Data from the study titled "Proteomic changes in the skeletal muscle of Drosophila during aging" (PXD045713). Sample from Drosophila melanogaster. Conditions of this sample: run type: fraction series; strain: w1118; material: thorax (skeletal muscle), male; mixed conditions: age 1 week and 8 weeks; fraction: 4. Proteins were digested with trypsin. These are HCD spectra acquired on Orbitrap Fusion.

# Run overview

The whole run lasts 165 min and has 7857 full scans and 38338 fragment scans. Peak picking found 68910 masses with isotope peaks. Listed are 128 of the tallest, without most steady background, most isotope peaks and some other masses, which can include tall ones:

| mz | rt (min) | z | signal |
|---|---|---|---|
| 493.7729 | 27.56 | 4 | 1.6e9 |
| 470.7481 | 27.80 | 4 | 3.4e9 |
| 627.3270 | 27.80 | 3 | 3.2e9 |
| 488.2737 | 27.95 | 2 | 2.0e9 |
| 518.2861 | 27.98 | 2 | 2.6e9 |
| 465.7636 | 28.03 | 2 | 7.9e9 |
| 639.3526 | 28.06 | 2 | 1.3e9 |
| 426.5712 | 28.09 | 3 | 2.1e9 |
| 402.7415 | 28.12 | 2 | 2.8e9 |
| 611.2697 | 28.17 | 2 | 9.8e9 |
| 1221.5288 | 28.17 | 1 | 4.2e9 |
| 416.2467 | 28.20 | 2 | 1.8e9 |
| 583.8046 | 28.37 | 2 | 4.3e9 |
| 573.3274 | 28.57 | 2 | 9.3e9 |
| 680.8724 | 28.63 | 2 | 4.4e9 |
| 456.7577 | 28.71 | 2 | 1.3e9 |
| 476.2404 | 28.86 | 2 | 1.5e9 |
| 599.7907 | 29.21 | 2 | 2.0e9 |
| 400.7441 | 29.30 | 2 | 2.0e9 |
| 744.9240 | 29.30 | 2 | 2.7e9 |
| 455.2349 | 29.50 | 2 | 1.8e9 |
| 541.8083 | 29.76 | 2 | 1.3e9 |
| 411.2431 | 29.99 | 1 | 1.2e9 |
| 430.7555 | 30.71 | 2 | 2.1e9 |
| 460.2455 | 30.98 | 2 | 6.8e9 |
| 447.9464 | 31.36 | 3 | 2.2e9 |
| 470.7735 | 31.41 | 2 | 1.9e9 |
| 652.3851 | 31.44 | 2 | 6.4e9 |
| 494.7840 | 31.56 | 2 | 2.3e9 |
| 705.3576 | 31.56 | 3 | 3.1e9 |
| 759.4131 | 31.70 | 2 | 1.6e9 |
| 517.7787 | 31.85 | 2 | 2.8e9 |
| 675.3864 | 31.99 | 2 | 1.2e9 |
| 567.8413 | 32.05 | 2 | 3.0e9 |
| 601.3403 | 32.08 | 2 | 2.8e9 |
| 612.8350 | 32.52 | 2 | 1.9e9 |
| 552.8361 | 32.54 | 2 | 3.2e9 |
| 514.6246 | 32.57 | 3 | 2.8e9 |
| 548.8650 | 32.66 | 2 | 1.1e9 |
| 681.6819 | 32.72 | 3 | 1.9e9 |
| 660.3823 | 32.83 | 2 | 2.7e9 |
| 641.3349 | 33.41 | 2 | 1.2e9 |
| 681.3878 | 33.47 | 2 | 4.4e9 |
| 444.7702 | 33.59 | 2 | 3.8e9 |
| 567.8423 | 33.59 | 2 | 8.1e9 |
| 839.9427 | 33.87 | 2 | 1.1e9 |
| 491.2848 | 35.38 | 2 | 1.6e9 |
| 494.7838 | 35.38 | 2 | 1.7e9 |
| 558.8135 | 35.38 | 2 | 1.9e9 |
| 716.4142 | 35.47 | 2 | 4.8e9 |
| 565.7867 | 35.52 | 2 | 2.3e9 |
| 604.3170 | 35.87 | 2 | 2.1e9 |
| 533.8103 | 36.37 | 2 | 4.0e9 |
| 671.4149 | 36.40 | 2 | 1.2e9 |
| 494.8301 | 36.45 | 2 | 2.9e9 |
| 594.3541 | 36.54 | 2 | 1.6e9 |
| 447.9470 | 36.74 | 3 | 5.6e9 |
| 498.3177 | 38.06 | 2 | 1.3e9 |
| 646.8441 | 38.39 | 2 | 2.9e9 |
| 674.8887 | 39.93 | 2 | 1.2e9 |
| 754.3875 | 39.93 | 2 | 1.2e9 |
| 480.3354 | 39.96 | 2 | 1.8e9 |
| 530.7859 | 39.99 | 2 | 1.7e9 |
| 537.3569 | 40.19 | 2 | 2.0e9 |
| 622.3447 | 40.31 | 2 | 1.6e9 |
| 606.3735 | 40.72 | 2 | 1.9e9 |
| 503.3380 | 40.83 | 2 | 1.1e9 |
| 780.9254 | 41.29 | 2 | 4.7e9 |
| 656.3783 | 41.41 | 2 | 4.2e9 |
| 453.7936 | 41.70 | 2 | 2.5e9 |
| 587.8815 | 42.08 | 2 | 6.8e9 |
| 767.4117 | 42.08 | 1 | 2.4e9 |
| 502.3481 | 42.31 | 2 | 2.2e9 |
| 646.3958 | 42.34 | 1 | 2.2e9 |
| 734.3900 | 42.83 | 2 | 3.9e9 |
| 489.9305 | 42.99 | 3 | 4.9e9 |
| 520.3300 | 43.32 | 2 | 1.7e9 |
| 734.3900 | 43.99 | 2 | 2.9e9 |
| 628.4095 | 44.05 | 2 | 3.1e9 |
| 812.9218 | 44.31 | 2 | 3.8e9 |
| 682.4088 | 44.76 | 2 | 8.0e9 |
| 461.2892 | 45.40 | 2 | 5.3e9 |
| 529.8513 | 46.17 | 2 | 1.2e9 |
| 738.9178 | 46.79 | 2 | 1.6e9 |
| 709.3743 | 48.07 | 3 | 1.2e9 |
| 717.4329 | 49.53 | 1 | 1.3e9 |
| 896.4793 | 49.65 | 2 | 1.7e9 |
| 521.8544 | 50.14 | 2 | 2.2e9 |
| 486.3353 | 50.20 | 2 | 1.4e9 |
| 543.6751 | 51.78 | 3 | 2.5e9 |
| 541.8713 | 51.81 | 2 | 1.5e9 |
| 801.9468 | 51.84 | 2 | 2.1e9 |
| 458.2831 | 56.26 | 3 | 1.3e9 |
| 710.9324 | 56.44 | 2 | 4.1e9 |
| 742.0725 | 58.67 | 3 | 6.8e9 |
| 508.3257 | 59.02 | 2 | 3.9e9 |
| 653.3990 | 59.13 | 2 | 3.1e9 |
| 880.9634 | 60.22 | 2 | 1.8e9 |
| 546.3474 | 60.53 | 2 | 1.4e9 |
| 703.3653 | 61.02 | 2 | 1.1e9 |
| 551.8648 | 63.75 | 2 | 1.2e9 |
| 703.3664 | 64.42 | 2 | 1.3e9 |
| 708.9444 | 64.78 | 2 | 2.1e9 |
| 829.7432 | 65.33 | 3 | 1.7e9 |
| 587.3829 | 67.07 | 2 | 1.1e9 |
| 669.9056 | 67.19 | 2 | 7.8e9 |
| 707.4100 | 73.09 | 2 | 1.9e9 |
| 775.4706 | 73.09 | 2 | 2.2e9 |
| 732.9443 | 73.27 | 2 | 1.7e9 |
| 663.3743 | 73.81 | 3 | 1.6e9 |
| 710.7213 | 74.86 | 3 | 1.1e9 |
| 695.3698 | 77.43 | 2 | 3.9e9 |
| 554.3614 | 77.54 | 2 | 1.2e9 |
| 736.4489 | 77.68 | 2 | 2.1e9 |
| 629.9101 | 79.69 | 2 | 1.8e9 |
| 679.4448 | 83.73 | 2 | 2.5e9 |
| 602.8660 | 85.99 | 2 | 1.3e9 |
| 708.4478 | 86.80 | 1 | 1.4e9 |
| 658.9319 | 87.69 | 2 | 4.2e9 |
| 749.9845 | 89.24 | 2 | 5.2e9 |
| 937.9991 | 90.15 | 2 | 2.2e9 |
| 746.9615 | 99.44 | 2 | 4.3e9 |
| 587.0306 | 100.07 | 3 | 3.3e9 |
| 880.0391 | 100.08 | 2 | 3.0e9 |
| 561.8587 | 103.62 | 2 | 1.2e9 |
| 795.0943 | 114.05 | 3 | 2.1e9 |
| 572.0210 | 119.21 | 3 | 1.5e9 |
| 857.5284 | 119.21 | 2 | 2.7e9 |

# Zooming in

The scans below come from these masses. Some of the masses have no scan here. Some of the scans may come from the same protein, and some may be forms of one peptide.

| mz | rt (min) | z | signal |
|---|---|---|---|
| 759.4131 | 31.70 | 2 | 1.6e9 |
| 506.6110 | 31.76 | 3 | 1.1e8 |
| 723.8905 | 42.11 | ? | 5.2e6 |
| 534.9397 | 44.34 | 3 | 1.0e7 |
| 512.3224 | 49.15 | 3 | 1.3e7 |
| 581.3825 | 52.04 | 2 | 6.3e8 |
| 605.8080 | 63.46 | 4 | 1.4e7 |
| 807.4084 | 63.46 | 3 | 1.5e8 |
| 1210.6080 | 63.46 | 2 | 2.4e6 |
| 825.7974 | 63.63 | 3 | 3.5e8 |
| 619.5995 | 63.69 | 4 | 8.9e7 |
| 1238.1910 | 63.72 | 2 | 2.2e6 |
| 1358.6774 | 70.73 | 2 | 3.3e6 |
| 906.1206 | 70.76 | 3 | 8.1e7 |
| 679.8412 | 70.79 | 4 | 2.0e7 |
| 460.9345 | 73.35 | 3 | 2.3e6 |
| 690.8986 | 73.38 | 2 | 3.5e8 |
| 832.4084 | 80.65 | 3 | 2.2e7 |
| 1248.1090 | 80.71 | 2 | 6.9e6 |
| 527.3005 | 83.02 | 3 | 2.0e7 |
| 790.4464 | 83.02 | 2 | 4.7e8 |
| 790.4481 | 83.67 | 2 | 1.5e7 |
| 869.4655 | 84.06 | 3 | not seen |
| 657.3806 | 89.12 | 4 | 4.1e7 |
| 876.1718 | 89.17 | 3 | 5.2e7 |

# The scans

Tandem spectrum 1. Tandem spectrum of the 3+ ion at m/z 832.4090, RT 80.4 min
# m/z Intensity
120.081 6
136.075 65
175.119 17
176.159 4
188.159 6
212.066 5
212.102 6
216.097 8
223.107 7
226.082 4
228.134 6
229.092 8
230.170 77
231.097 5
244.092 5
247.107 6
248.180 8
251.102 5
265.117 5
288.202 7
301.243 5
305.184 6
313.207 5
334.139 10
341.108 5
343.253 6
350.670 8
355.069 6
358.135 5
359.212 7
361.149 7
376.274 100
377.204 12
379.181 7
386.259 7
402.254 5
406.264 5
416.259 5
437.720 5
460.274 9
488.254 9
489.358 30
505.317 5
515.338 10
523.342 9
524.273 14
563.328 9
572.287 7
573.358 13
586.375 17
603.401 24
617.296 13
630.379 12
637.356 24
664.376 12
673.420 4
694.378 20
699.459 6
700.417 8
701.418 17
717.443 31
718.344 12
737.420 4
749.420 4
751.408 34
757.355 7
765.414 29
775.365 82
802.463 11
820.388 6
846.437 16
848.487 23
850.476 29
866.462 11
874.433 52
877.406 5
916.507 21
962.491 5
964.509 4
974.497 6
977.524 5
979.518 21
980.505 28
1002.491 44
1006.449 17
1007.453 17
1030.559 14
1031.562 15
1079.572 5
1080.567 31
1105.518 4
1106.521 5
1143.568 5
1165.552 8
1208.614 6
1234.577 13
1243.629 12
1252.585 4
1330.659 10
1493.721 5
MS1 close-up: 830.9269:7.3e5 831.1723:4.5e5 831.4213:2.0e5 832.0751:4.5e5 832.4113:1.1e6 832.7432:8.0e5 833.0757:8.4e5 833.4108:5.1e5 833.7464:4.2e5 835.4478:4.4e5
Peak labels: 175.119 y1 +R, 288.202 y2 +I, 416.259 y3 +Q, 563.328 y4 +F, 664.376 y5 +T, 751.408 y6 +S, 850.476 y7 +V, 979.518 y8 +E, 1080.567 y9 +T, 1243.629 y10 +Y, 1330.659 y11 +S, 1493.721 y12 +Y, 359.212 b1 +[TMT6plex]-E, 488.254 b2 +E, 617.296 b3 +E, 718.344 b4 +T, 775.365 b5 +G, 874.433 b6 +V, 1002.491 b7 +Q, 1165.552 b8 +Y, 1252.585 b9 +S, 962.491 y8-17, 757.355 b5-18, 1234.577 b9-18, 846.437 a6, 974.497 a7, 120.081 imm. F, 136.075 imm. Y, 230.170 intact tag
Shortlist:
1. [TMT6plex]-EEETGVQYSYTEVSTFQIR 0.99
Protein: GH17672p (Dmel\CG1213, Q7JVN6)

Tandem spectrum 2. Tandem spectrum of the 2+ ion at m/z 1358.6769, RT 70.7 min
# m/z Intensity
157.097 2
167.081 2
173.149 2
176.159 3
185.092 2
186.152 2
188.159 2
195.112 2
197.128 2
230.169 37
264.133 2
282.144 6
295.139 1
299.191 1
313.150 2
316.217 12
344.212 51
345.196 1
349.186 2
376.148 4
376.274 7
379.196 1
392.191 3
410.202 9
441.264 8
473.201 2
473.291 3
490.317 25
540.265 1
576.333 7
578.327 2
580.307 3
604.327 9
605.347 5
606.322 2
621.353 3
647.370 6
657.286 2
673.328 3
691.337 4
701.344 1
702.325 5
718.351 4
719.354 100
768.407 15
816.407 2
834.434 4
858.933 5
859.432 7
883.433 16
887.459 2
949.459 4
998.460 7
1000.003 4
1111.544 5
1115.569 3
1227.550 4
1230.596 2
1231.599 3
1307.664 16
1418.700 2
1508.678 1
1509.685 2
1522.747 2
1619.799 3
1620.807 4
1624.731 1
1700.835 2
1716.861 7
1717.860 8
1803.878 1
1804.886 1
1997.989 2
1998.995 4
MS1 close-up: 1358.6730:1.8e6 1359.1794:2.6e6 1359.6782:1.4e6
Peak labels: 376.274 y1 +K[TMT6plex], 490.317 y2 +N, 605.347 y3 +D, 768.407 y4 +Y, 883.433 y5 +D, 998.460 y6 +D, 1111.544 y7 +I, 1307.664 y9 +PV, 1522.747 y11 +SQ, 1619.799 y12 +P, 1716.861 y13 +P, 858.933 y13^2, 1803.878 y14 +S, 1997.989 y16 +PP, 344.212 b1 +[TMT6plex]-N, 441.264 b2 +P, 604.327 b3 +Y, 719.354 b4 +D, 816.407 b5 +P, 473.291 y2-17, 1418.700 y10-17, 701.344 b4-18, 702.325 b4-17, 316.217 a1, 576.333 a3, 157.097 PS-28 internal, 167.081 PS-18 internal, 185.092 PS internal, 195.112 PP internal, 197.128 PV internal, 264.133 PPS-18 internal, 282.144 PPS internal, 295.139 PSQ-18 internal, 313.150 PSQ internal, 376.148 PYD internal, 379.196 PPSP internal, 410.202 PPSQ internal, 473.201 PYDP internal, 540.265 PVIDD internal, 606.322 PPSQPV internal, 657.286 PYDPPS internal, 230.169 intact tag, 859.432 y13^2+i, 1620.807 y12+i, 1717.860 y13+i, 1804.886 y14+i, 1998.995 y16+i
Shortlist:
1. [TMT6plex]-NPYDPPSPPSQPVIDDYDNK[TMT6plex] 0.99
Protein: Bent, isoform F (bt, D1YSG0)

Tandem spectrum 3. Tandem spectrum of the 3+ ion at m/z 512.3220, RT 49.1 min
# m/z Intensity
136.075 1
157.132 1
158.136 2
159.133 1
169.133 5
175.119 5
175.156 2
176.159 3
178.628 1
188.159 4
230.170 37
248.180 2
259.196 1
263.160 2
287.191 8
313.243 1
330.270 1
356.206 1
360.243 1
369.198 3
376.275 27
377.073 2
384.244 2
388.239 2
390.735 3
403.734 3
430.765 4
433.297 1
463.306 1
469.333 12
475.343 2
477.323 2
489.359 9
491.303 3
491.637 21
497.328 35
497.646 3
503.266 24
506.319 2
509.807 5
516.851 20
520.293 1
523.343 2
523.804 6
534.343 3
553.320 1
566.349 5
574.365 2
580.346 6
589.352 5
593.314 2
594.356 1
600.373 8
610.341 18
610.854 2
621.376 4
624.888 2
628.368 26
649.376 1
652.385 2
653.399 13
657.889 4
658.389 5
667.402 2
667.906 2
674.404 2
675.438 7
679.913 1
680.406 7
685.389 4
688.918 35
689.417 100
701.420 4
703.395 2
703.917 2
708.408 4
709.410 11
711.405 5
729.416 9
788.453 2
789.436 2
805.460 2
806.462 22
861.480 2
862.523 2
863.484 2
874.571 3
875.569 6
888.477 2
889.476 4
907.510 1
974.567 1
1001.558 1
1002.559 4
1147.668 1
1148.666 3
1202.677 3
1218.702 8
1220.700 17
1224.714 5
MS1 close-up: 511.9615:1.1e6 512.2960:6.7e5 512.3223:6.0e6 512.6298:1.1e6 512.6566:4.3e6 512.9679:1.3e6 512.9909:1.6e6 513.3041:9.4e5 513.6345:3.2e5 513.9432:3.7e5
Peak labels: 376.275 y1 +K[TMT6plex], 489.359 y2 +I, 675.438 y3 +W, 516.851 y4^2 +K[TMT6plex], 574.365 y5^2 +D, 624.888 y6^2 +T, 287.191 b1 +[TMT6plex]-G, 388.239 b2 +T, 503.266 b3 +D, 430.765 b4^2 +K[TMT6plex], 523.804 b5^2 +W, 580.346 b6^2 +I, 259.196 a1, 360.243 a2, 506.319 parent-18^3, 230.170 intact tag
Shortlist:
1. [TMT6plex]-GTDK[TMT6plex]WIK[TMT6plex] 0.99
Protein: Bent, isoform F (bt, D1YSG0)

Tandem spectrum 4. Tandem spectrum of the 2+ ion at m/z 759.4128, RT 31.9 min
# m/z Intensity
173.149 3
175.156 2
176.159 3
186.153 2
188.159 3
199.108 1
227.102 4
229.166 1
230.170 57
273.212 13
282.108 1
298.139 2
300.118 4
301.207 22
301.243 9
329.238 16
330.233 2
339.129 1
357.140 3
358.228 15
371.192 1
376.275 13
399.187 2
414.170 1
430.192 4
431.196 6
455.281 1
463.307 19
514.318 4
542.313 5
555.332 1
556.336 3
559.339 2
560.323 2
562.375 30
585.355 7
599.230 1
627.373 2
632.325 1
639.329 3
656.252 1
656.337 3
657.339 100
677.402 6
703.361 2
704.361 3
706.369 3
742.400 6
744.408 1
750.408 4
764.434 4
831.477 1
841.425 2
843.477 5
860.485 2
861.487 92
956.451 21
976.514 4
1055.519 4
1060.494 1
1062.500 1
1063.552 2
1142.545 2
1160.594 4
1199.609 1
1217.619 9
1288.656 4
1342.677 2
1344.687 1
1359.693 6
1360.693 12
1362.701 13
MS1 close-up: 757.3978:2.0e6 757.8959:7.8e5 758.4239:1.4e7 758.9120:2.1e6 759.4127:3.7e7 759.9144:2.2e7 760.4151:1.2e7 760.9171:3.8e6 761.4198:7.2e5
Peak labels: 376.275 y1 +K[TMT6plex], 463.307 y2 +S, 562.375 y3 +V, 677.402 y4 +D, 764.434 y5 +S, 861.487 y6 +P, 976.514 y7 +D, 1063.552 y8 +S, 1160.594 y9 +P, 1217.619 y10 +G, 301.207 b1 +[TMT6plex]-A, 358.228 b2 +G, 455.281 b3 +P, 542.313 b4 +S, 657.339 b5 +D, 841.425 b7 +PS, 956.451 b8 +D, 1055.519 b9 +V, 1142.545 b10 +S, 843.477 y6-18, 1199.609 y10-18, 639.329 b5-18, 273.212 a1, 330.233 a2, 514.318 a4, 750.408 parent-18^2, 282.108 PSD-18 internal, 300.118 PSD internal, 357.140 GPSD internal, 399.187 PSDV internal, 599.230 PSDPSD internal, 230.170 intact tag
Shortlist:
1. [TMT6plex]-AGPSDPSDVSK[TMT6plex] 0.99
Protein: Bent, isoform F (bt, D1YSG0)

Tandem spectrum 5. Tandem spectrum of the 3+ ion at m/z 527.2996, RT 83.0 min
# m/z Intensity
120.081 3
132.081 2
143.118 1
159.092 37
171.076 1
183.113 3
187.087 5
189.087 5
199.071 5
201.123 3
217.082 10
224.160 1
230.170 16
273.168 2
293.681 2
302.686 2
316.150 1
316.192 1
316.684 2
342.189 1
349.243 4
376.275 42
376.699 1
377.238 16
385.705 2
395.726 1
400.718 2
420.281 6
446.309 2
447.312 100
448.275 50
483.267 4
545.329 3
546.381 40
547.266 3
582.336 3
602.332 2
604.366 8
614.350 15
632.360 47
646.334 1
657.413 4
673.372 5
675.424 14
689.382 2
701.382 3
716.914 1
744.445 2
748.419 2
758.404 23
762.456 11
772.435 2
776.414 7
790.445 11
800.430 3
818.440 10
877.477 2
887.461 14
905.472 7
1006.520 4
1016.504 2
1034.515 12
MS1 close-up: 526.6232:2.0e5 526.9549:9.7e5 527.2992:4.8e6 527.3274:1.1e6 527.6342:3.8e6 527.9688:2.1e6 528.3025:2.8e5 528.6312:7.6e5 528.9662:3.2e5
Peak labels: 376.275 y1 +K[TMT6plex], 447.312 y2 +A, 224.160 y2^2, 546.381 y3 +V, 675.424 y4 +E, 762.456 y5 +S, 602.332 y9^2, 377.238 b1 +[TMT6plex]-F, 448.275 b2 +A, 545.329 b3 +P, 632.360 b4 +S, 818.440 b5 +W, 905.472 b6 +S, 1034.515 b7 +E, 657.413 y4-18, 744.445 y5-18, 614.350 b4-18, 800.430 b5-18, 887.461 b6-18, 1016.504 b7-18, 349.243 a1, 420.281 a2, 604.366 a4, 877.477 a6, 1006.520 a7, 790.445 parent^2, 189.087 SE-28 internal, 199.071 SE-18 internal, 217.082 SE internal, 316.150 SEV internal, 120.081 imm. F, 159.092 imm. W, 230.170 intact tag
Shortlist:
1. [TMT6plex]-FAPSWSEVAK[TMT6plex] 0.99
Protein: Bent, isoform F (bt, D1YSG0)

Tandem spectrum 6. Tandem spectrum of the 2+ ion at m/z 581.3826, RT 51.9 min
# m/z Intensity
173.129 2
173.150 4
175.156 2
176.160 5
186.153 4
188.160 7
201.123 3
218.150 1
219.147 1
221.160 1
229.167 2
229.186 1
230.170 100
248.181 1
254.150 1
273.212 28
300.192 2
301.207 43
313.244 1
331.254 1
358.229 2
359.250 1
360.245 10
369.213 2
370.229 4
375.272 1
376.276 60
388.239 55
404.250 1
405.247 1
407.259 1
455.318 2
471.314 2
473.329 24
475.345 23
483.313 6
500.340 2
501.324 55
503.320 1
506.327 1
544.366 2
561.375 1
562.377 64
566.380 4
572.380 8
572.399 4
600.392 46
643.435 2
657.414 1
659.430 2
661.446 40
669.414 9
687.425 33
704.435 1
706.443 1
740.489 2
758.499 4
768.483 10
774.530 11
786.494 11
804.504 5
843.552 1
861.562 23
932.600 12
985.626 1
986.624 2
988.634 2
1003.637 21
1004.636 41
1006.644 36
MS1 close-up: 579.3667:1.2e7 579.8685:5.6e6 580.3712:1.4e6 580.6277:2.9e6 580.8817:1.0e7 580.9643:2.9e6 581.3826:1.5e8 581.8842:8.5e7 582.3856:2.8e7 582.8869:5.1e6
Peak labels: 376.276 y1 +K[TMT6plex], 475.345 y2 +V, 562.377 y3 +S, 661.446 y4 +V, 774.530 y5 +I, 861.562 y6 +S, 301.207 b1 +[TMT6plex]-A, 388.239 b2 +S, 501.324 b3 +I, 600.392 b4 +V, 687.425 b5 +S, 786.494 b6 +V, 359.250 y1-17, 544.366 y3-18, 643.435 y4-18, 843.552 y6-18, 370.229 b2-18, 483.313 b3-18, 669.414 b5-18, 768.483 b6-18, 273.212 a1, 360.245 a2, 473.329 a3, 572.399 a4, 659.430 a5, 758.499 a6, 572.380 parent-18^2, 173.129 SI-28 internal, 201.123 SI internal, 300.192 SIV internal, 230.170 intact tag
Shortlist:
1. [TMT6plex]-ASIVSVK[TMT6plex] 0.99
Protein: Bent, isoform F (bt, D1YSG0)

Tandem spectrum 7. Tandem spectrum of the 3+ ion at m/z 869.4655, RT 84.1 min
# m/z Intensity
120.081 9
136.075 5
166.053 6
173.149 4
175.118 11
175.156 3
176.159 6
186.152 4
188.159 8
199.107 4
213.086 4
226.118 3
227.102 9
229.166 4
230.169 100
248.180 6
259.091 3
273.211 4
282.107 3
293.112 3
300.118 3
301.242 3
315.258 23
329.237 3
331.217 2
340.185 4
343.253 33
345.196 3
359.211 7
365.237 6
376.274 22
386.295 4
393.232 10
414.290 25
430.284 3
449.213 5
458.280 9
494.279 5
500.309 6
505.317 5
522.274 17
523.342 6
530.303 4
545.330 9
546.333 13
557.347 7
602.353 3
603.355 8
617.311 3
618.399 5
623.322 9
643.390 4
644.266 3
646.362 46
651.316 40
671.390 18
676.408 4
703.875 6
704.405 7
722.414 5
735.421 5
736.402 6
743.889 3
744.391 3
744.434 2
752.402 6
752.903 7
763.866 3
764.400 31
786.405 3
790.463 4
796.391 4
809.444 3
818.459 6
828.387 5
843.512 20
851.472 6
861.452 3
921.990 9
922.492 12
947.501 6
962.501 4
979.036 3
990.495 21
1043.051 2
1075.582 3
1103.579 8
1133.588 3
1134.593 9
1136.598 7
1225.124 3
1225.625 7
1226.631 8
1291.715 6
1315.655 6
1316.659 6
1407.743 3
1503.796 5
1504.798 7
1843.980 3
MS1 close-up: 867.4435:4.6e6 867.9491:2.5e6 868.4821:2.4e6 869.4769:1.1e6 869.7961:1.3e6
Peak labels: 376.274 y1 +K[TMT6plex], 505.317 y2 +E, 618.399 y3 +L, 843.512 y5 +PQ, 500.309 y6^2 +R, 1291.715 y8 +YE, 646.362 y8^2, 703.875 y9^2 +D, 1503.796 y10 +P, 752.402 y10^2, 921.990 y13^2 +PEI, 1043.051 y15^2 +EL, 393.232 b1 +[TMT6plex]-Y, 522.274 b2 +E, 651.316 b3 +E, 764.400 b4 +L, 861.452 b5 +P, 990.495 b6 +E, 1103.579 b7 +I, 1315.655 b9 +PD, 743.889 y10-17^2, 365.237 a1, 494.279 a2, 623.322 a3, 736.402 a4, 962.501 a6, 1075.582 a7, 340.185 ELP internal, 449.213 YER internal, 136.075 imm. Y, 230.169 intact tag, 744.391 y10-17^2+i, 752.903 y10^2+i, 922.492 y13^2+i, 1316.659 b9+i, 1504.798 y10+i
Shortlist:
1. [TMT6plex]-YEELPEIPDYERPQLEK[TMT6plex] 0.99
Protein: Bent, isoform F (bt, D1YSG0)

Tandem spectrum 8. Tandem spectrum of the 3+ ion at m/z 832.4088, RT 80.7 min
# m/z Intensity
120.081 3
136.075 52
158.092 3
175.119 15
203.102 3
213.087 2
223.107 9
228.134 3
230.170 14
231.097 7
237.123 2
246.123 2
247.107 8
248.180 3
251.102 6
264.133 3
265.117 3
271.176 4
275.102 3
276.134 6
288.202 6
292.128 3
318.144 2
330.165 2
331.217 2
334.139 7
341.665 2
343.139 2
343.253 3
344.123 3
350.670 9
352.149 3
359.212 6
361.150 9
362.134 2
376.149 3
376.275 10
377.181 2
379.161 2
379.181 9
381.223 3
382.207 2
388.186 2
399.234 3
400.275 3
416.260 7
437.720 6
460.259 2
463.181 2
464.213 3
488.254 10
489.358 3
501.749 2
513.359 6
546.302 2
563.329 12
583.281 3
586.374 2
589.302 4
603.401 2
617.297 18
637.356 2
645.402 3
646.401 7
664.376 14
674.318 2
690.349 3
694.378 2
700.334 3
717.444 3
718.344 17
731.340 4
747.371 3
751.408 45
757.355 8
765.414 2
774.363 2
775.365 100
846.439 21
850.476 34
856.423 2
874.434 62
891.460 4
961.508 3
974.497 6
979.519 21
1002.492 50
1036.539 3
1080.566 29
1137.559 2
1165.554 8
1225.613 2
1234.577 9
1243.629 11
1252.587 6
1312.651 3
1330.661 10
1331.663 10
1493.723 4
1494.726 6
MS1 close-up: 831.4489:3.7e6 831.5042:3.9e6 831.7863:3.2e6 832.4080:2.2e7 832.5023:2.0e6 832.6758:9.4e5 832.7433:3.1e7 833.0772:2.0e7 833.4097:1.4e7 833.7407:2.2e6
Same precursor as scan 1 and at about the same time. The peaks in common include scan 1's y5, y6, y7, y8, y9, y10, y11 and y12.
Peak labels: 175.119 y1 +R, 288.202 y2 +I, 416.260 y3 +Q, 563.329 y4 +F, 664.376 y5 +T, 751.408 y6 +S, 850.476 y7 +V, 979.519 y8 +E, 1080.566 y9 +T, 1243.629 y10 +Y, 1330.661 y11 +S, 1493.723 y12 +Y, 747.371 y12^2, 359.212 b1 +[TMT6plex]-E, 488.254 b2 +E, 617.297 b3 +E, 718.344 b4 +T, 775.365 b5 +G, 874.434 b6 +V, 1002.492 b7 +Q, 1165.554 b8 +Y, 1252.587 b9 +S, 158.092 y1-17, 271.176 y2-17, 399.234 y3-17, 546.302 y4-17, 961.508 y8-18, 1225.613 y10-18, 1312.651 y11-18, 700.334 b4-18, 757.355 b5-18, 856.423 b6-18, 1234.577 b9-18, 331.217 a1, 460.259 a2, 589.302 a3, 690.349 a4, 846.439 a6, 974.497 a7, 1137.559 a8, 203.102 ET-28 internal, 213.087 ET-18 internal, 223.107 YS-28 internal, 228.134 VQ internal, 231.097 ET internal, 237.123 YT-28 internal, 247.107 YT-18 internal, 251.102 YS internal, 264.133 QY-28 internal, 265.117 YT internal, 276.134 FQ internal, 292.128 QY internal, 330.165 TEV internal, 334.139 SYT-18 internal, 352.149 SYT internal, 361.150 QYS-18 internal, 377.181 TFQ internal, 379.161 QYS internal, 464.213 STFQ internal, 120.081 imm. F, 136.075 imm. Y, 230.170 intact tag, 1331.663 y11+i, 1494.726 y12+i
Shortlist:
1. [TMT6plex]-EEETGVQYSYTEVSTFQIR 0.99
Protein: GH17672p (Dmel\CG1213, Q7JVN6)

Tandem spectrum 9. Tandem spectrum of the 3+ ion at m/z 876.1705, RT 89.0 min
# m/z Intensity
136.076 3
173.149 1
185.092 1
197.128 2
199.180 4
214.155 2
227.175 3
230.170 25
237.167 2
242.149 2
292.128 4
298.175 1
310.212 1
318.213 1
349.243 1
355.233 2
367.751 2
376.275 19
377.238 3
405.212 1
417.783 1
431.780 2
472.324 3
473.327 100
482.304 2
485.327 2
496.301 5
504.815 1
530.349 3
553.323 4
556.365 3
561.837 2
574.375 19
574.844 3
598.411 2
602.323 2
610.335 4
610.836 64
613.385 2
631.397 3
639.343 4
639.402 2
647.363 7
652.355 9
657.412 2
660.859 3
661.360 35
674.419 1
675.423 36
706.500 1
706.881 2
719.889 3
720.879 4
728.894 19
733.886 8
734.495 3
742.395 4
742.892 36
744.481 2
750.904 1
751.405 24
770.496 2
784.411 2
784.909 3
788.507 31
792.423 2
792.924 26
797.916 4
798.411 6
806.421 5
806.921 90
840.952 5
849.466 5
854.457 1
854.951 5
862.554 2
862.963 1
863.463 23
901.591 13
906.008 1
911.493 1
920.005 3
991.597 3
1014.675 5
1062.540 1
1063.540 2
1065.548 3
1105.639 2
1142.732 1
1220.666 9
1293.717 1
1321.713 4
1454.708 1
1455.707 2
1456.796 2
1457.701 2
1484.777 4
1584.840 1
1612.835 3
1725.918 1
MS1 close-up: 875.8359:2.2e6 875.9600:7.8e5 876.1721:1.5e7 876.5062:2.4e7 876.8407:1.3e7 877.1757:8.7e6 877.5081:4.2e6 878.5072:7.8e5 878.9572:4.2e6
Peak labels: 376.275 y1 +K[TMT6plex], 473.327 y2 +P, 237.167 y2^2, 574.375 y3 +T, 675.423 y4 +T, 788.507 y5 +I, 901.591 y6 +I, 1014.675 y7 +L, 1142.732 y8 +Q, 377.238 b1 +[TMT6plex]-F, 734.495 b2 +K[TMT6plex], 367.751 b2^2, 862.554 b3 +Q, 431.780 b3^2, 991.597 b4 +E, 496.301 b4^2, 1105.639 b5 +N, 553.323 b5^2, 1220.666 b6 +D, 610.836 b6^2, 1321.713 b7 +T, 661.360 b7^2, 1484.777 b8 +Y, 742.892 b8^2, 1612.835 b9 +Q, 806.921 b9^2, 1725.918 b10 +L, 863.463 b10^2, 920.005 b11^2 +I, 556.365 y3-18, 657.412 y4-18, 770.496 y5-18, 602.323 b6-17^2, 652.355 b7-18^2, 733.886 b8-18^2, 797.916 b9-18^2, 798.411 b9-17^2, 854.457 b10-18^2, 854.951 b10-17^2, 911.493 b11-17^2, 349.243 a1, 706.500 a2, 1293.717 a7, 1584.840 a9, 199.180 LI-28 internal, 214.155 QL-28 internal, 227.175 LI internal, 242.149 QL internal, 292.128 YQ internal, 355.233 QLI internal, 405.212 YQL internal, 136.076 imm. Y, 230.170 intact tag
Shortlist:
1. [TMT6plex]-FK[TMT6plex]QENDTYQLIITTPK[TMT6plex] 0.99
Protein: Bent, isoform F (bt, D1YSG0)

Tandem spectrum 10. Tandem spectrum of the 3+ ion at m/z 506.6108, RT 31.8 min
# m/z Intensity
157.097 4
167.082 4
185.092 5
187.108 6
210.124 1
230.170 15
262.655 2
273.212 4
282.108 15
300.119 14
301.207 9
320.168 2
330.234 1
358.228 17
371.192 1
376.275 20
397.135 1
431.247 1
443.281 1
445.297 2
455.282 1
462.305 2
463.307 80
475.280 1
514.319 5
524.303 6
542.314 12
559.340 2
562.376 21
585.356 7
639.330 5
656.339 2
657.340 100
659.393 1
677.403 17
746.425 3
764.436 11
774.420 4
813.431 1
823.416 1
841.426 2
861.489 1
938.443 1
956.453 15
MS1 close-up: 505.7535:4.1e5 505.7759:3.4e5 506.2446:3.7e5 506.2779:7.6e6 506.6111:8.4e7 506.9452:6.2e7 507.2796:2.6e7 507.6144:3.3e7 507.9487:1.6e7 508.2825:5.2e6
The same neutral mass as scan 4, at another charge and at about the same time. Shared peaks include that scan's b7, b8, y1, y2, y3, y4, y5 and y6.
Peak labels: 376.275 y1 +K[TMT6plex], 463.307 y2 +S, 562.376 y3 +V, 677.403 y4 +D, 764.436 y5 +S, 861.489 y6 +P, 431.247 y6^2, 301.207 b1 +[TMT6plex]-A, 358.228 b2 +G, 455.282 b3 +P, 542.314 b4 +S, 657.340 b5 +D, 841.426 b7 +PS, 956.453 b8 +D, 445.297 y2-18, 659.393 y4-18, 746.425 y5-18, 524.303 b4-18, 639.330 b5-18, 823.416 b7-18, 938.443 b8-18, 273.212 a1, 330.234 a2, 514.319 a4, 813.431 a7, 157.097 PS-28 internal, 167.082 PS-18 internal, 185.092 PS internal, 187.108 VS internal, 282.108 PSD-18 internal, 300.119 PSD internal, 230.170 intact tag
Shortlist:
1. [TMT6plex]-AGPSDPSDVSK[TMT6plex] 0.99
Protein: Bent, isoform F (bt, D1YSG0)

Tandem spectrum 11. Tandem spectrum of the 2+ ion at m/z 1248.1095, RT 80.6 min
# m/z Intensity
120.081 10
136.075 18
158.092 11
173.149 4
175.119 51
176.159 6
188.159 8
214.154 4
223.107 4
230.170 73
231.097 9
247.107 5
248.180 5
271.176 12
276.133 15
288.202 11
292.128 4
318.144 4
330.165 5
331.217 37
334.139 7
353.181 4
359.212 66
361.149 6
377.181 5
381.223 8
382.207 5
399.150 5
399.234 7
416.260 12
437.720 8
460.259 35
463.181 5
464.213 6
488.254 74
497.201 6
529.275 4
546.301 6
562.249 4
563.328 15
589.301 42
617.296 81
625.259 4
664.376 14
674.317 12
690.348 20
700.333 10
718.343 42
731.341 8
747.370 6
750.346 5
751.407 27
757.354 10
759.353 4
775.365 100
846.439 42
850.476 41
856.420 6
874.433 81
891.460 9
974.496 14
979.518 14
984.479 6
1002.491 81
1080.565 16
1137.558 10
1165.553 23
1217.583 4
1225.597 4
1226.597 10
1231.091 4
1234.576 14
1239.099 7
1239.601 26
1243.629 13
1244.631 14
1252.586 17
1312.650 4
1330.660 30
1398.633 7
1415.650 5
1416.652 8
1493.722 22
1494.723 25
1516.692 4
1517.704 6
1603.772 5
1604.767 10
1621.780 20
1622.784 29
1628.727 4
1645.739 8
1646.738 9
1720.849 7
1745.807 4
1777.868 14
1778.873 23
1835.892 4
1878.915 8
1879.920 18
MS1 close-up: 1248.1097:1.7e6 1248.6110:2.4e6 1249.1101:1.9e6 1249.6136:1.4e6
The same neutral mass as scan 8, in a different charge state and at about the same time. Recurring here: that scan's y6, y7, y8, y9, y10, y11, y12 and y12^2.
Peak labels: 175.119 y1 +R, 288.202 y2 +I, 416.260 y3 +Q, 563.328 y4 +F, 664.376 y5 +T, 751.407 y6 +S, 850.476 y7 +V, 979.518 y8 +E, 1080.565 y9 +T, 1243.629 y10 +Y, 1330.660 y11 +S, 1493.722 y12 +Y, 747.370 y12^2, 1621.780 y13 +Q, 1720.849 y14 +V, 1777.868 y15 +G, 1878.915 y16 +T, 359.212 b1 +[TMT6plex]-E, 488.254 b2 +E, 617.296 b3 +E, 718.343 b4 +T, 775.365 b5 +G, 874.433 b6 +V, 1002.491 b7 +Q, 1165.553 b8 +Y, 1252.586 b9 +S, 1415.650 b10 +Y, 1516.692 b11 +T, 1645.739 b12 +E, 158.092 y1-17, 271.176 y2-17, 399.234 y3-17, 546.301 y4-17, 1226.597 y10-17, 1312.650 y11-18, 1603.772 y13-18, 1604.767 y13-17, 700.333 b4-18, 757.354 b5-18, 856.420 b6-18, 984.479 b7-18, 1234.576 b9-18, 1398.633 b10-17, 331.217 a1, 460.259 a2, 589.301 a3, 690.348 a4, 846.439 a6, 974.496 a7, 1137.558 a8, 1239.099 parent-18^2, 1239.601 parent-17^2, 231.097 ET internal, 276.133 FQ internal, 292.128 QY internal, 330.165 TEV internal, 377.181 TFQ internal, 464.213 STFQ internal, 120.081 imm. F, 136.075 imm. Y, 230.170 intact tag, 1244.631 y10+i, 1416.652 b10+i, 1494.723 y12+i, 1517.704 b11+i, 1622.784 y13+i, 1646.738 b12+i, 1778.873 y15+i, 1879.920 y16+i
Shortlist:
1. [TMT6plex]-EEETGVQYSYTEVSTFQIR 0.99
Protein: GH17672p (Dmel\CG1213, Q7JVN6)

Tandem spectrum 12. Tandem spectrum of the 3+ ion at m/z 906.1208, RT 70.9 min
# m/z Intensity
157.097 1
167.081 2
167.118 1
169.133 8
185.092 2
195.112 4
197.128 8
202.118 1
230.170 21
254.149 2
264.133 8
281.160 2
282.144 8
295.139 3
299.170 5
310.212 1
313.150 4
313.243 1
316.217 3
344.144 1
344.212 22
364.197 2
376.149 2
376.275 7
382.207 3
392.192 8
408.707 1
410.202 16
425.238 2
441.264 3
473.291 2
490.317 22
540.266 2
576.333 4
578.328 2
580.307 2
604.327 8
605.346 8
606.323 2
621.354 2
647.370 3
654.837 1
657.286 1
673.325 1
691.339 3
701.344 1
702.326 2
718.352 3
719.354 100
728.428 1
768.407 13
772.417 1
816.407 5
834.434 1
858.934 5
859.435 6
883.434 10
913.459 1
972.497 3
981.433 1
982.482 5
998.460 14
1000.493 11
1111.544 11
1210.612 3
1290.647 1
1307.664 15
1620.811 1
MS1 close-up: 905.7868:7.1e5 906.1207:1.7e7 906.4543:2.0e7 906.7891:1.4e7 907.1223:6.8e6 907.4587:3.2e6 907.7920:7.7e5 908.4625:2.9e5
Same neutral mass as scan 2, at another charge and at about the same time. Recurring here: that scan's y2, y3, y4, y5, y6, y7, y9 and y13^2.
Peak labels: 376.275 y1 +K[TMT6plex], 490.317 y2 +N, 605.346 y3 +D, 768.407 y4 +Y, 883.434 y5 +D, 998.460 y6 +D, 1111.544 y7 +I, 1210.612 y8 +V, 1307.664 y9 +P, 858.934 y13^2, 344.212 b1 +[TMT6plex]-N, 441.264 b2 +P, 604.327 b3 +Y, 719.354 b4 +D, 816.407 b5 +P, 913.459 b6 +P, 1000.493 b7 +S, 473.291 y2-17, 981.433 y6-17, 1290.647 y9-17, 701.344 b4-18, 702.326 b4-17, 982.482 b7-18, 316.217 a1, 576.333 a3, 972.497 a7, 157.097 PS-28 internal, 167.081 PS-18 internal, 167.118 PP-28 internal, 169.133 PV-28 internal, 185.092 PS internal, 195.112 PP internal, 197.128 PV internal, 264.133 PPS-18 internal, 282.144 PPS internal, 295.139 PSQ-18 internal, 310.212 PVI internal, 313.150 PSQ internal, 344.144 IDD internal, 376.149 PYD internal, 410.202 PPSQ internal, 425.238 PVID internal, 540.266 PVIDD internal, 606.323 PPSQPV internal, 657.286 PYDPPS internal, 230.170 intact tag, 859.435 y13^2+i
Shortlist:
1. [TMT6plex]-NPYDPPSPPSQPVIDDYDNK[TMT6plex] 0.99
Protein: Bent, isoform F (bt, D1YSG0)

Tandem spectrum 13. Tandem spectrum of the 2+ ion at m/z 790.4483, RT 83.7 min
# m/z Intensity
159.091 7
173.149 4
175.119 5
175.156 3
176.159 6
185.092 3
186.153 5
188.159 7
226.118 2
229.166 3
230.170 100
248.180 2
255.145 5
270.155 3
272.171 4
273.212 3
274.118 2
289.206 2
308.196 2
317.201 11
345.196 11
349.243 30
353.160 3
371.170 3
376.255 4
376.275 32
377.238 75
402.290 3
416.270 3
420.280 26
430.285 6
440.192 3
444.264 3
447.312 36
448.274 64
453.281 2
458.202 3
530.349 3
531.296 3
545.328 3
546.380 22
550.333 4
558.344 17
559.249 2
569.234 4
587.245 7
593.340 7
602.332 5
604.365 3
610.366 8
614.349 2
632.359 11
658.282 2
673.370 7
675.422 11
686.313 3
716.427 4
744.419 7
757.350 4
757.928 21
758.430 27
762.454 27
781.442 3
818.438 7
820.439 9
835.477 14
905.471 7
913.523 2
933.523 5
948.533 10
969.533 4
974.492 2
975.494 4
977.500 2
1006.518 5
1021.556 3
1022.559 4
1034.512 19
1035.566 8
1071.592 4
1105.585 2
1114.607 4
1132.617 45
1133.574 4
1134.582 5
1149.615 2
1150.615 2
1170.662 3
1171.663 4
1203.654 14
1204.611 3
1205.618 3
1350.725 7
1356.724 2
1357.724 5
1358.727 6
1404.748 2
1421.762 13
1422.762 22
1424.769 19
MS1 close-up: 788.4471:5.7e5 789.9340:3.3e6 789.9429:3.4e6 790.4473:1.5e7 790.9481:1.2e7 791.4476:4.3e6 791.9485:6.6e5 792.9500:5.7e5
Same neutral mass as scan 5, in a different charge state. Shared peaks include that scan's b6, b7, y1, y2, y3, y4, y5 and y9^2.
Peak labels: 376.275 y1 +K[TMT6plex], 447.312 y2 +A, 546.380 y3 +V, 675.422 y4 +E, 762.454 y5 +S, 948.533 y6 +W, 1035.566 y7 +S, 1132.617 y8 +P, 1203.654 y9 +A, 602.332 y9^2, 377.238 b1 +[TMT6plex]-F, 448.274 b2 +A, 545.328 b3 +P, 632.359 b4 +S, 818.438 b5 +W, 905.471 b6 +S, 1034.512 b7 +E, 1133.574 b8 +V, 1204.611 b9 +A, 430.285 y2-17, 1114.607 y8-18, 614.349 b4-18, 349.243 a1, 420.280 a2, 604.365 a4, 1006.518 a7, 1105.585 a8, 781.442 parent-18^2, 185.092 PS internal, 274.118 SW internal, 353.160 PSW-18 internal, 371.170 PSW internal, 458.202 PSWS internal, 587.245 PSWSE internal, 686.313 PSWSEV internal, 159.091 imm. W, 230.170 intact tag, 1134.582 b8+i, 1205.618 b9+i
Shortlist:
1. [TMT6plex]-FAPSWSEVAK[TMT6plex] 0.99
Protein: Bent, isoform F (bt, D1YSG0)

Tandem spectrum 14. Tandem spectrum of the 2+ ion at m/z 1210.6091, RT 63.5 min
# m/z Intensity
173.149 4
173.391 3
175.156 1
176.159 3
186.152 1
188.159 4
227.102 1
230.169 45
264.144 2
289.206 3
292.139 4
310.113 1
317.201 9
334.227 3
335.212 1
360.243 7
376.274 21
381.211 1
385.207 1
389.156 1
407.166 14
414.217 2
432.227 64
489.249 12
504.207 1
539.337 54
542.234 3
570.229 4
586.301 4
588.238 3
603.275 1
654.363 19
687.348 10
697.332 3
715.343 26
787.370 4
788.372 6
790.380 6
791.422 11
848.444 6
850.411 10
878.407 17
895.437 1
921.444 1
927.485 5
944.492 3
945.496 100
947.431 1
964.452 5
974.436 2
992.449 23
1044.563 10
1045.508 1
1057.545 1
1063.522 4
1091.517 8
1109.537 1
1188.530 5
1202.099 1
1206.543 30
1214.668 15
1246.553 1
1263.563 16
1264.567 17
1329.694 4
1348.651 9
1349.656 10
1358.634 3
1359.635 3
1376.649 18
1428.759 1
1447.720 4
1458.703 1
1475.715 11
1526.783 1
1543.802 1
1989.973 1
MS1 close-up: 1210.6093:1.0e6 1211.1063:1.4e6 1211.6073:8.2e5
Peak labels: 376.274 y1 +K[TMT6plex], 539.337 y2 +Y, 654.363 y3 +D, 791.422 y4 +H, 848.444 y5 +G, 945.496 y6 +P, 1044.563 y7 +V, 1214.668 y9 +GL, 1329.694 y10 +D, 1428.759 y11 +V, 317.201 b1 +[TMT6plex]-S, 432.227 b2 +D, 489.249 b3 +G, 586.301 b4 +P, 715.343 b5 +E, 878.407 b6 +Y, 992.449 b7 +N, 1091.517 b8 +V, 1206.543 b9 +D, 1263.563 b10 +G, 1376.649 b11 +L, 1475.715 b12 +V, 927.485 y6-18, 414.217 b2-18, 697.332 b5-18, 974.436 b7-18, 1188.530 b9-18, 1358.634 b11-18, 289.206 a1, 687.348 a5, 850.411 a6, 964.452 a7, 1063.522 a8, 1348.651 a11, 1447.720 a12, 1202.099 parent-17^2, 227.102 PE internal, 292.139 PGH internal, 310.113 GHD internal, 385.207 VDGL internal, 407.166 PGHD internal, 504.207 PEYN internal, 570.229 PGHDY internal, 603.275 PEYNV internal, 230.169 intact tag, 1264.567 b10+i, 1349.656 a11+i, 1359.635 b11-18+i
Shortlist:
1. [TMT6plex]-SDGPEYNVDGLVPGHDYK[TMT6plex] 0.99
Protein: Bent, isoform F (bt, D1YSG0)

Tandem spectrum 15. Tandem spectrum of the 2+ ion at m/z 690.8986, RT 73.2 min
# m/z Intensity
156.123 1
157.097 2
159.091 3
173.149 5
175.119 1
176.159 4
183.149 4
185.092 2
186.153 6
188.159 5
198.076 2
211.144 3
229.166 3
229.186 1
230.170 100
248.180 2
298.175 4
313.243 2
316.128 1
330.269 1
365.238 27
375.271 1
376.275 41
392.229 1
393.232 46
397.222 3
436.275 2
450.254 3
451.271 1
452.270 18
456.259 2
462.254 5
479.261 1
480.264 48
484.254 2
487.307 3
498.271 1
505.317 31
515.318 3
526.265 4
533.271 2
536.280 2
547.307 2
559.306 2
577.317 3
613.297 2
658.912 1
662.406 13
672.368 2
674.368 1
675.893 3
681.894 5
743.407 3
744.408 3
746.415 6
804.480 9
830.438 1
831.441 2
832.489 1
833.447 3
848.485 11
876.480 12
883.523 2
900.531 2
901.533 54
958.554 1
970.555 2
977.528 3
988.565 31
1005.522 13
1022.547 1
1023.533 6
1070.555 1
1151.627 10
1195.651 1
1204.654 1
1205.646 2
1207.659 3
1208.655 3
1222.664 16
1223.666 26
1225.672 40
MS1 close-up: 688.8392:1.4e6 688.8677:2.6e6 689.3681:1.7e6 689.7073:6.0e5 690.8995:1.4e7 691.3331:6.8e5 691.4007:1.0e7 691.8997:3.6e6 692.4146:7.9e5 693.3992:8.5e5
Peak labels: 376.275 y1 +K[TMT6plex], 505.317 y2 +E, 804.480 y4 +LW, 901.533 y5 +P, 451.271 y5^2, 988.565 y6 +S, 393.232 b1 +[TMT6plex]-Y, 480.264 b2 +S, 577.317 b3 +P, 876.480 b5 +LW, 1005.522 b6 +E, 487.307 y2-18, 674.368 y3-17, 883.523 y5-18, 970.555 y6-18, 462.254 b2-18, 559.306 b3-18, 365.238 a1, 452.270 a2, 848.485 a5, 977.528 a6, 681.894 parent-18^2, 157.097 SP-28 internal, 183.149 PL-28 internal, 185.092 SP internal, 211.144 PL internal, 298.175 SPL internal, 316.128 WE internal, 397.222 PLW internal, 484.254 SPLW internal, 526.265 PLWE internal, 159.091 imm. W, 230.170 intact tag
Shortlist:
1. [TMT6plex]-YSPLWEK[TMT6plex] 0.90
Protein: Bent, isoform F (bt, D1YSG0)

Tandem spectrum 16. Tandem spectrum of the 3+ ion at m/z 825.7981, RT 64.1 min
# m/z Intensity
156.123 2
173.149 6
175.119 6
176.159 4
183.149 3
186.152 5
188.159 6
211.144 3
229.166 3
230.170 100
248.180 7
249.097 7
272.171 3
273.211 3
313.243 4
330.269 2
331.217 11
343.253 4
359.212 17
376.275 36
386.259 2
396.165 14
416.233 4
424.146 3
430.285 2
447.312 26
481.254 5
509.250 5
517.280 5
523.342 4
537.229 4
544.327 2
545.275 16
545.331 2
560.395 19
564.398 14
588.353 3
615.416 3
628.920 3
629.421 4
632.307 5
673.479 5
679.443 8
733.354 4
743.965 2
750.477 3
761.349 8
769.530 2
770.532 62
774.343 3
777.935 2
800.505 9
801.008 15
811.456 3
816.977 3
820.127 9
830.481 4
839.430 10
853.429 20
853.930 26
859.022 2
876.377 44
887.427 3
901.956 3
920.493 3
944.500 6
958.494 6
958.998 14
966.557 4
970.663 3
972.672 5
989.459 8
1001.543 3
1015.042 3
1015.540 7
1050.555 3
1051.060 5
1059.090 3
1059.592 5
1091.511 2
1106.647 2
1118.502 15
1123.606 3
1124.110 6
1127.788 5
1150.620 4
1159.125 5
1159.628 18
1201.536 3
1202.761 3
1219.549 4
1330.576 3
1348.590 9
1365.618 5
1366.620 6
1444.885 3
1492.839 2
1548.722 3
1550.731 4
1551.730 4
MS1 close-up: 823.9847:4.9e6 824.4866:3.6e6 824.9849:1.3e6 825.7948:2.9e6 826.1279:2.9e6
Peak labels: 376.275 y1 +K[TMT6plex], 447.312 y2 +A, 560.395 y3 +I, 673.479 y4 +I, 770.532 y5 +P, 1127.788 y6 +K[TMT6plex], 564.398 y6^2, 628.920 y7^2 +E, 679.443 y8^2 +T, 743.965 y9^2 +E, 800.505 y10^2 +L, 1059.090 y15^2, 359.212 b1 +[TMT6plex]-E, 416.233 b2 +G, 545.275 b3 +E, 632.307 b4 +S, 761.349 b5 +E, 876.377 b6 +D, 989.459 b7 +L, 1118.502 b8 +E, 1219.549 b9 +T, 1348.590 b10 +E, 853.429 b11^2 +K[TMT6plex], 901.956 b12^2 +P, 958.494 b13^2 +I, 1015.042 b14^2 +I, 1050.555 b15^2 +A, 430.285 y2-17, 1201.536 b9-18, 1330.576 b10-18, 331.217 a1, 517.280 a3, 733.354 a5, 820.127 parent-17^3, 183.149 PI-28 internal, 211.144 PI internal, 588.353 TEK[TMT6plex] internal, 230.170 intact tag, 629.421 y7^2+i, 801.008 y10^2+i, 853.930 b11^2+i, 1015.540 b14^2+i, 1051.060 b15^2+i, 1059.592 y15^2+i
Shortlist:
1. [TMT6plex]-EGESEDLETEK[TMT6plex]PIIAK[TMT6plex] 0.99
Protein: Bent, isoform F (bt, D1YSG0)

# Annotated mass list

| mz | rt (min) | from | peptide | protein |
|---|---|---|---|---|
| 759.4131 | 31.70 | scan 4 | [TMT6plex]-AGPSDPSDVSK[TMT6plex] | Bent, isoform F (D1YSG0) |
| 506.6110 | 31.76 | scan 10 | [TMT6plex]-AGPSDPSDVSK[TMT6plex] | Bent, isoform F (D1YSG0) |
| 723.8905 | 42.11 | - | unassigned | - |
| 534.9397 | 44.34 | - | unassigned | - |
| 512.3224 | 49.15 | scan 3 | [TMT6plex]-GTDK[TMT6plex]WIK[TMT6plex] | Bent, isoform F (D1YSG0) |
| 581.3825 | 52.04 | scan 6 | [TMT6plex]-ASIVSVK[TMT6plex] | Bent, isoform F (D1YSG0) |
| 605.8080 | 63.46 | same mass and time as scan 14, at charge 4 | [TMT6plex]-SDGPEYNVDGLVPGHDYK[TMT6plex] | Bent, isoform F (D1YSG0) |
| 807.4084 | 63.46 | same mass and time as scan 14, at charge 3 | [TMT6plex]-SDGPEYNVDGLVPGHDYK[TMT6plex] | Bent, isoform F (D1YSG0) |
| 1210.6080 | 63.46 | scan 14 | [TMT6plex]-SDGPEYNVDGLVPGHDYK[TMT6plex] | Bent, isoform F (D1YSG0) |
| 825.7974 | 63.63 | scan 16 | [TMT6plex]-EGESEDLETEK[TMT6plex]PIIAK[TMT6plex] | Bent, isoform F (D1YSG0) |
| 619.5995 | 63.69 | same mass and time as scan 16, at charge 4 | [TMT6plex]-EGESEDLETEK[TMT6plex]PIIAK[TMT6plex] | Bent, isoform F (D1YSG0) |
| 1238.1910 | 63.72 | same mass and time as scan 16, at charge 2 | [TMT6plex]-EGESEDLETEK[TMT6plex]PIIAK[TMT6plex] | Bent, isoform F (D1YSG0) |
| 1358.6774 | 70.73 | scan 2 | [TMT6plex]-NPYDPPSPPSQPVIDDYDNK[TMT6plex] | Bent, isoform F (D1YSG0) |
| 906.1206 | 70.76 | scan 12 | [TMT6plex]-NPYDPPSPPSQPVIDDYDNK[TMT6plex] | Bent, isoform F (D1YSG0) |
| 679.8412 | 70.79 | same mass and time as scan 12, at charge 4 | [TMT6plex]-NPYDPPSPPSQPVIDDYDNK[TMT6plex] | Bent, isoform F (D1YSG0) |
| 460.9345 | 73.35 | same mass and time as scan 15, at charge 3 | [TMT6plex]-YSPLWEK[TMT6plex] | Bent, isoform F (D1YSG0) |
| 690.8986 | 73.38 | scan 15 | [TMT6plex]-YSPLWEK[TMT6plex] | Bent, isoform F (D1YSG0) |
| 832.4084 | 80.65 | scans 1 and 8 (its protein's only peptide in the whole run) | [TMT6plex]-EEETGVQYSYTEVSTFQIR | GH17672p (Q7JVN6) (rests on one peptide) |
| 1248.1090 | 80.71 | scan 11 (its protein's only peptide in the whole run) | [TMT6plex]-EEETGVQYSYTEVSTFQIR | GH17672p (Q7JVN6) (rests on one peptide) |
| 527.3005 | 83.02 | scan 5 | [TMT6plex]-FAPSWSEVAK[TMT6plex] | Bent, isoform F (D1YSG0) |
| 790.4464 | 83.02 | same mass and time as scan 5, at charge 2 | [TMT6plex]-FAPSWSEVAK[TMT6plex] | Bent, isoform F (D1YSG0) |
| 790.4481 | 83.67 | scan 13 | [TMT6plex]-FAPSWSEVAK[TMT6plex] | Bent, isoform F (D1YSG0) |
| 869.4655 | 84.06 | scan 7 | [TMT6plex]-YEELPEIPDYERPQLEK[TMT6plex] | Bent, isoform F (D1YSG0) |
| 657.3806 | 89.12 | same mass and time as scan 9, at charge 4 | [TMT6plex]-FK[TMT6plex]QENDTYQLIITTPK[TMT6plex] | Bent, isoform F (D1YSG0) |
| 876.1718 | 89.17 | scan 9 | [TMT6plex]-FK[TMT6plex]QENDTYQLIITTPK[TMT6plex] | Bent, isoform F (D1YSG0) |

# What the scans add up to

- Scans 2, 3, 4, 5, 6, 7, 9, 10, 12, 13, 14, 15 and 16: 10 peptides of Bent, isoform F (bt, D1YSG0). These scans cover residues 994-1000, 1130-1146, 1687-1702, 2496-2515, 2543-2552, 3673-3688, 3774-3784, 4327-4333, 4537-4554 and 4626-4632 of its 8933 residues.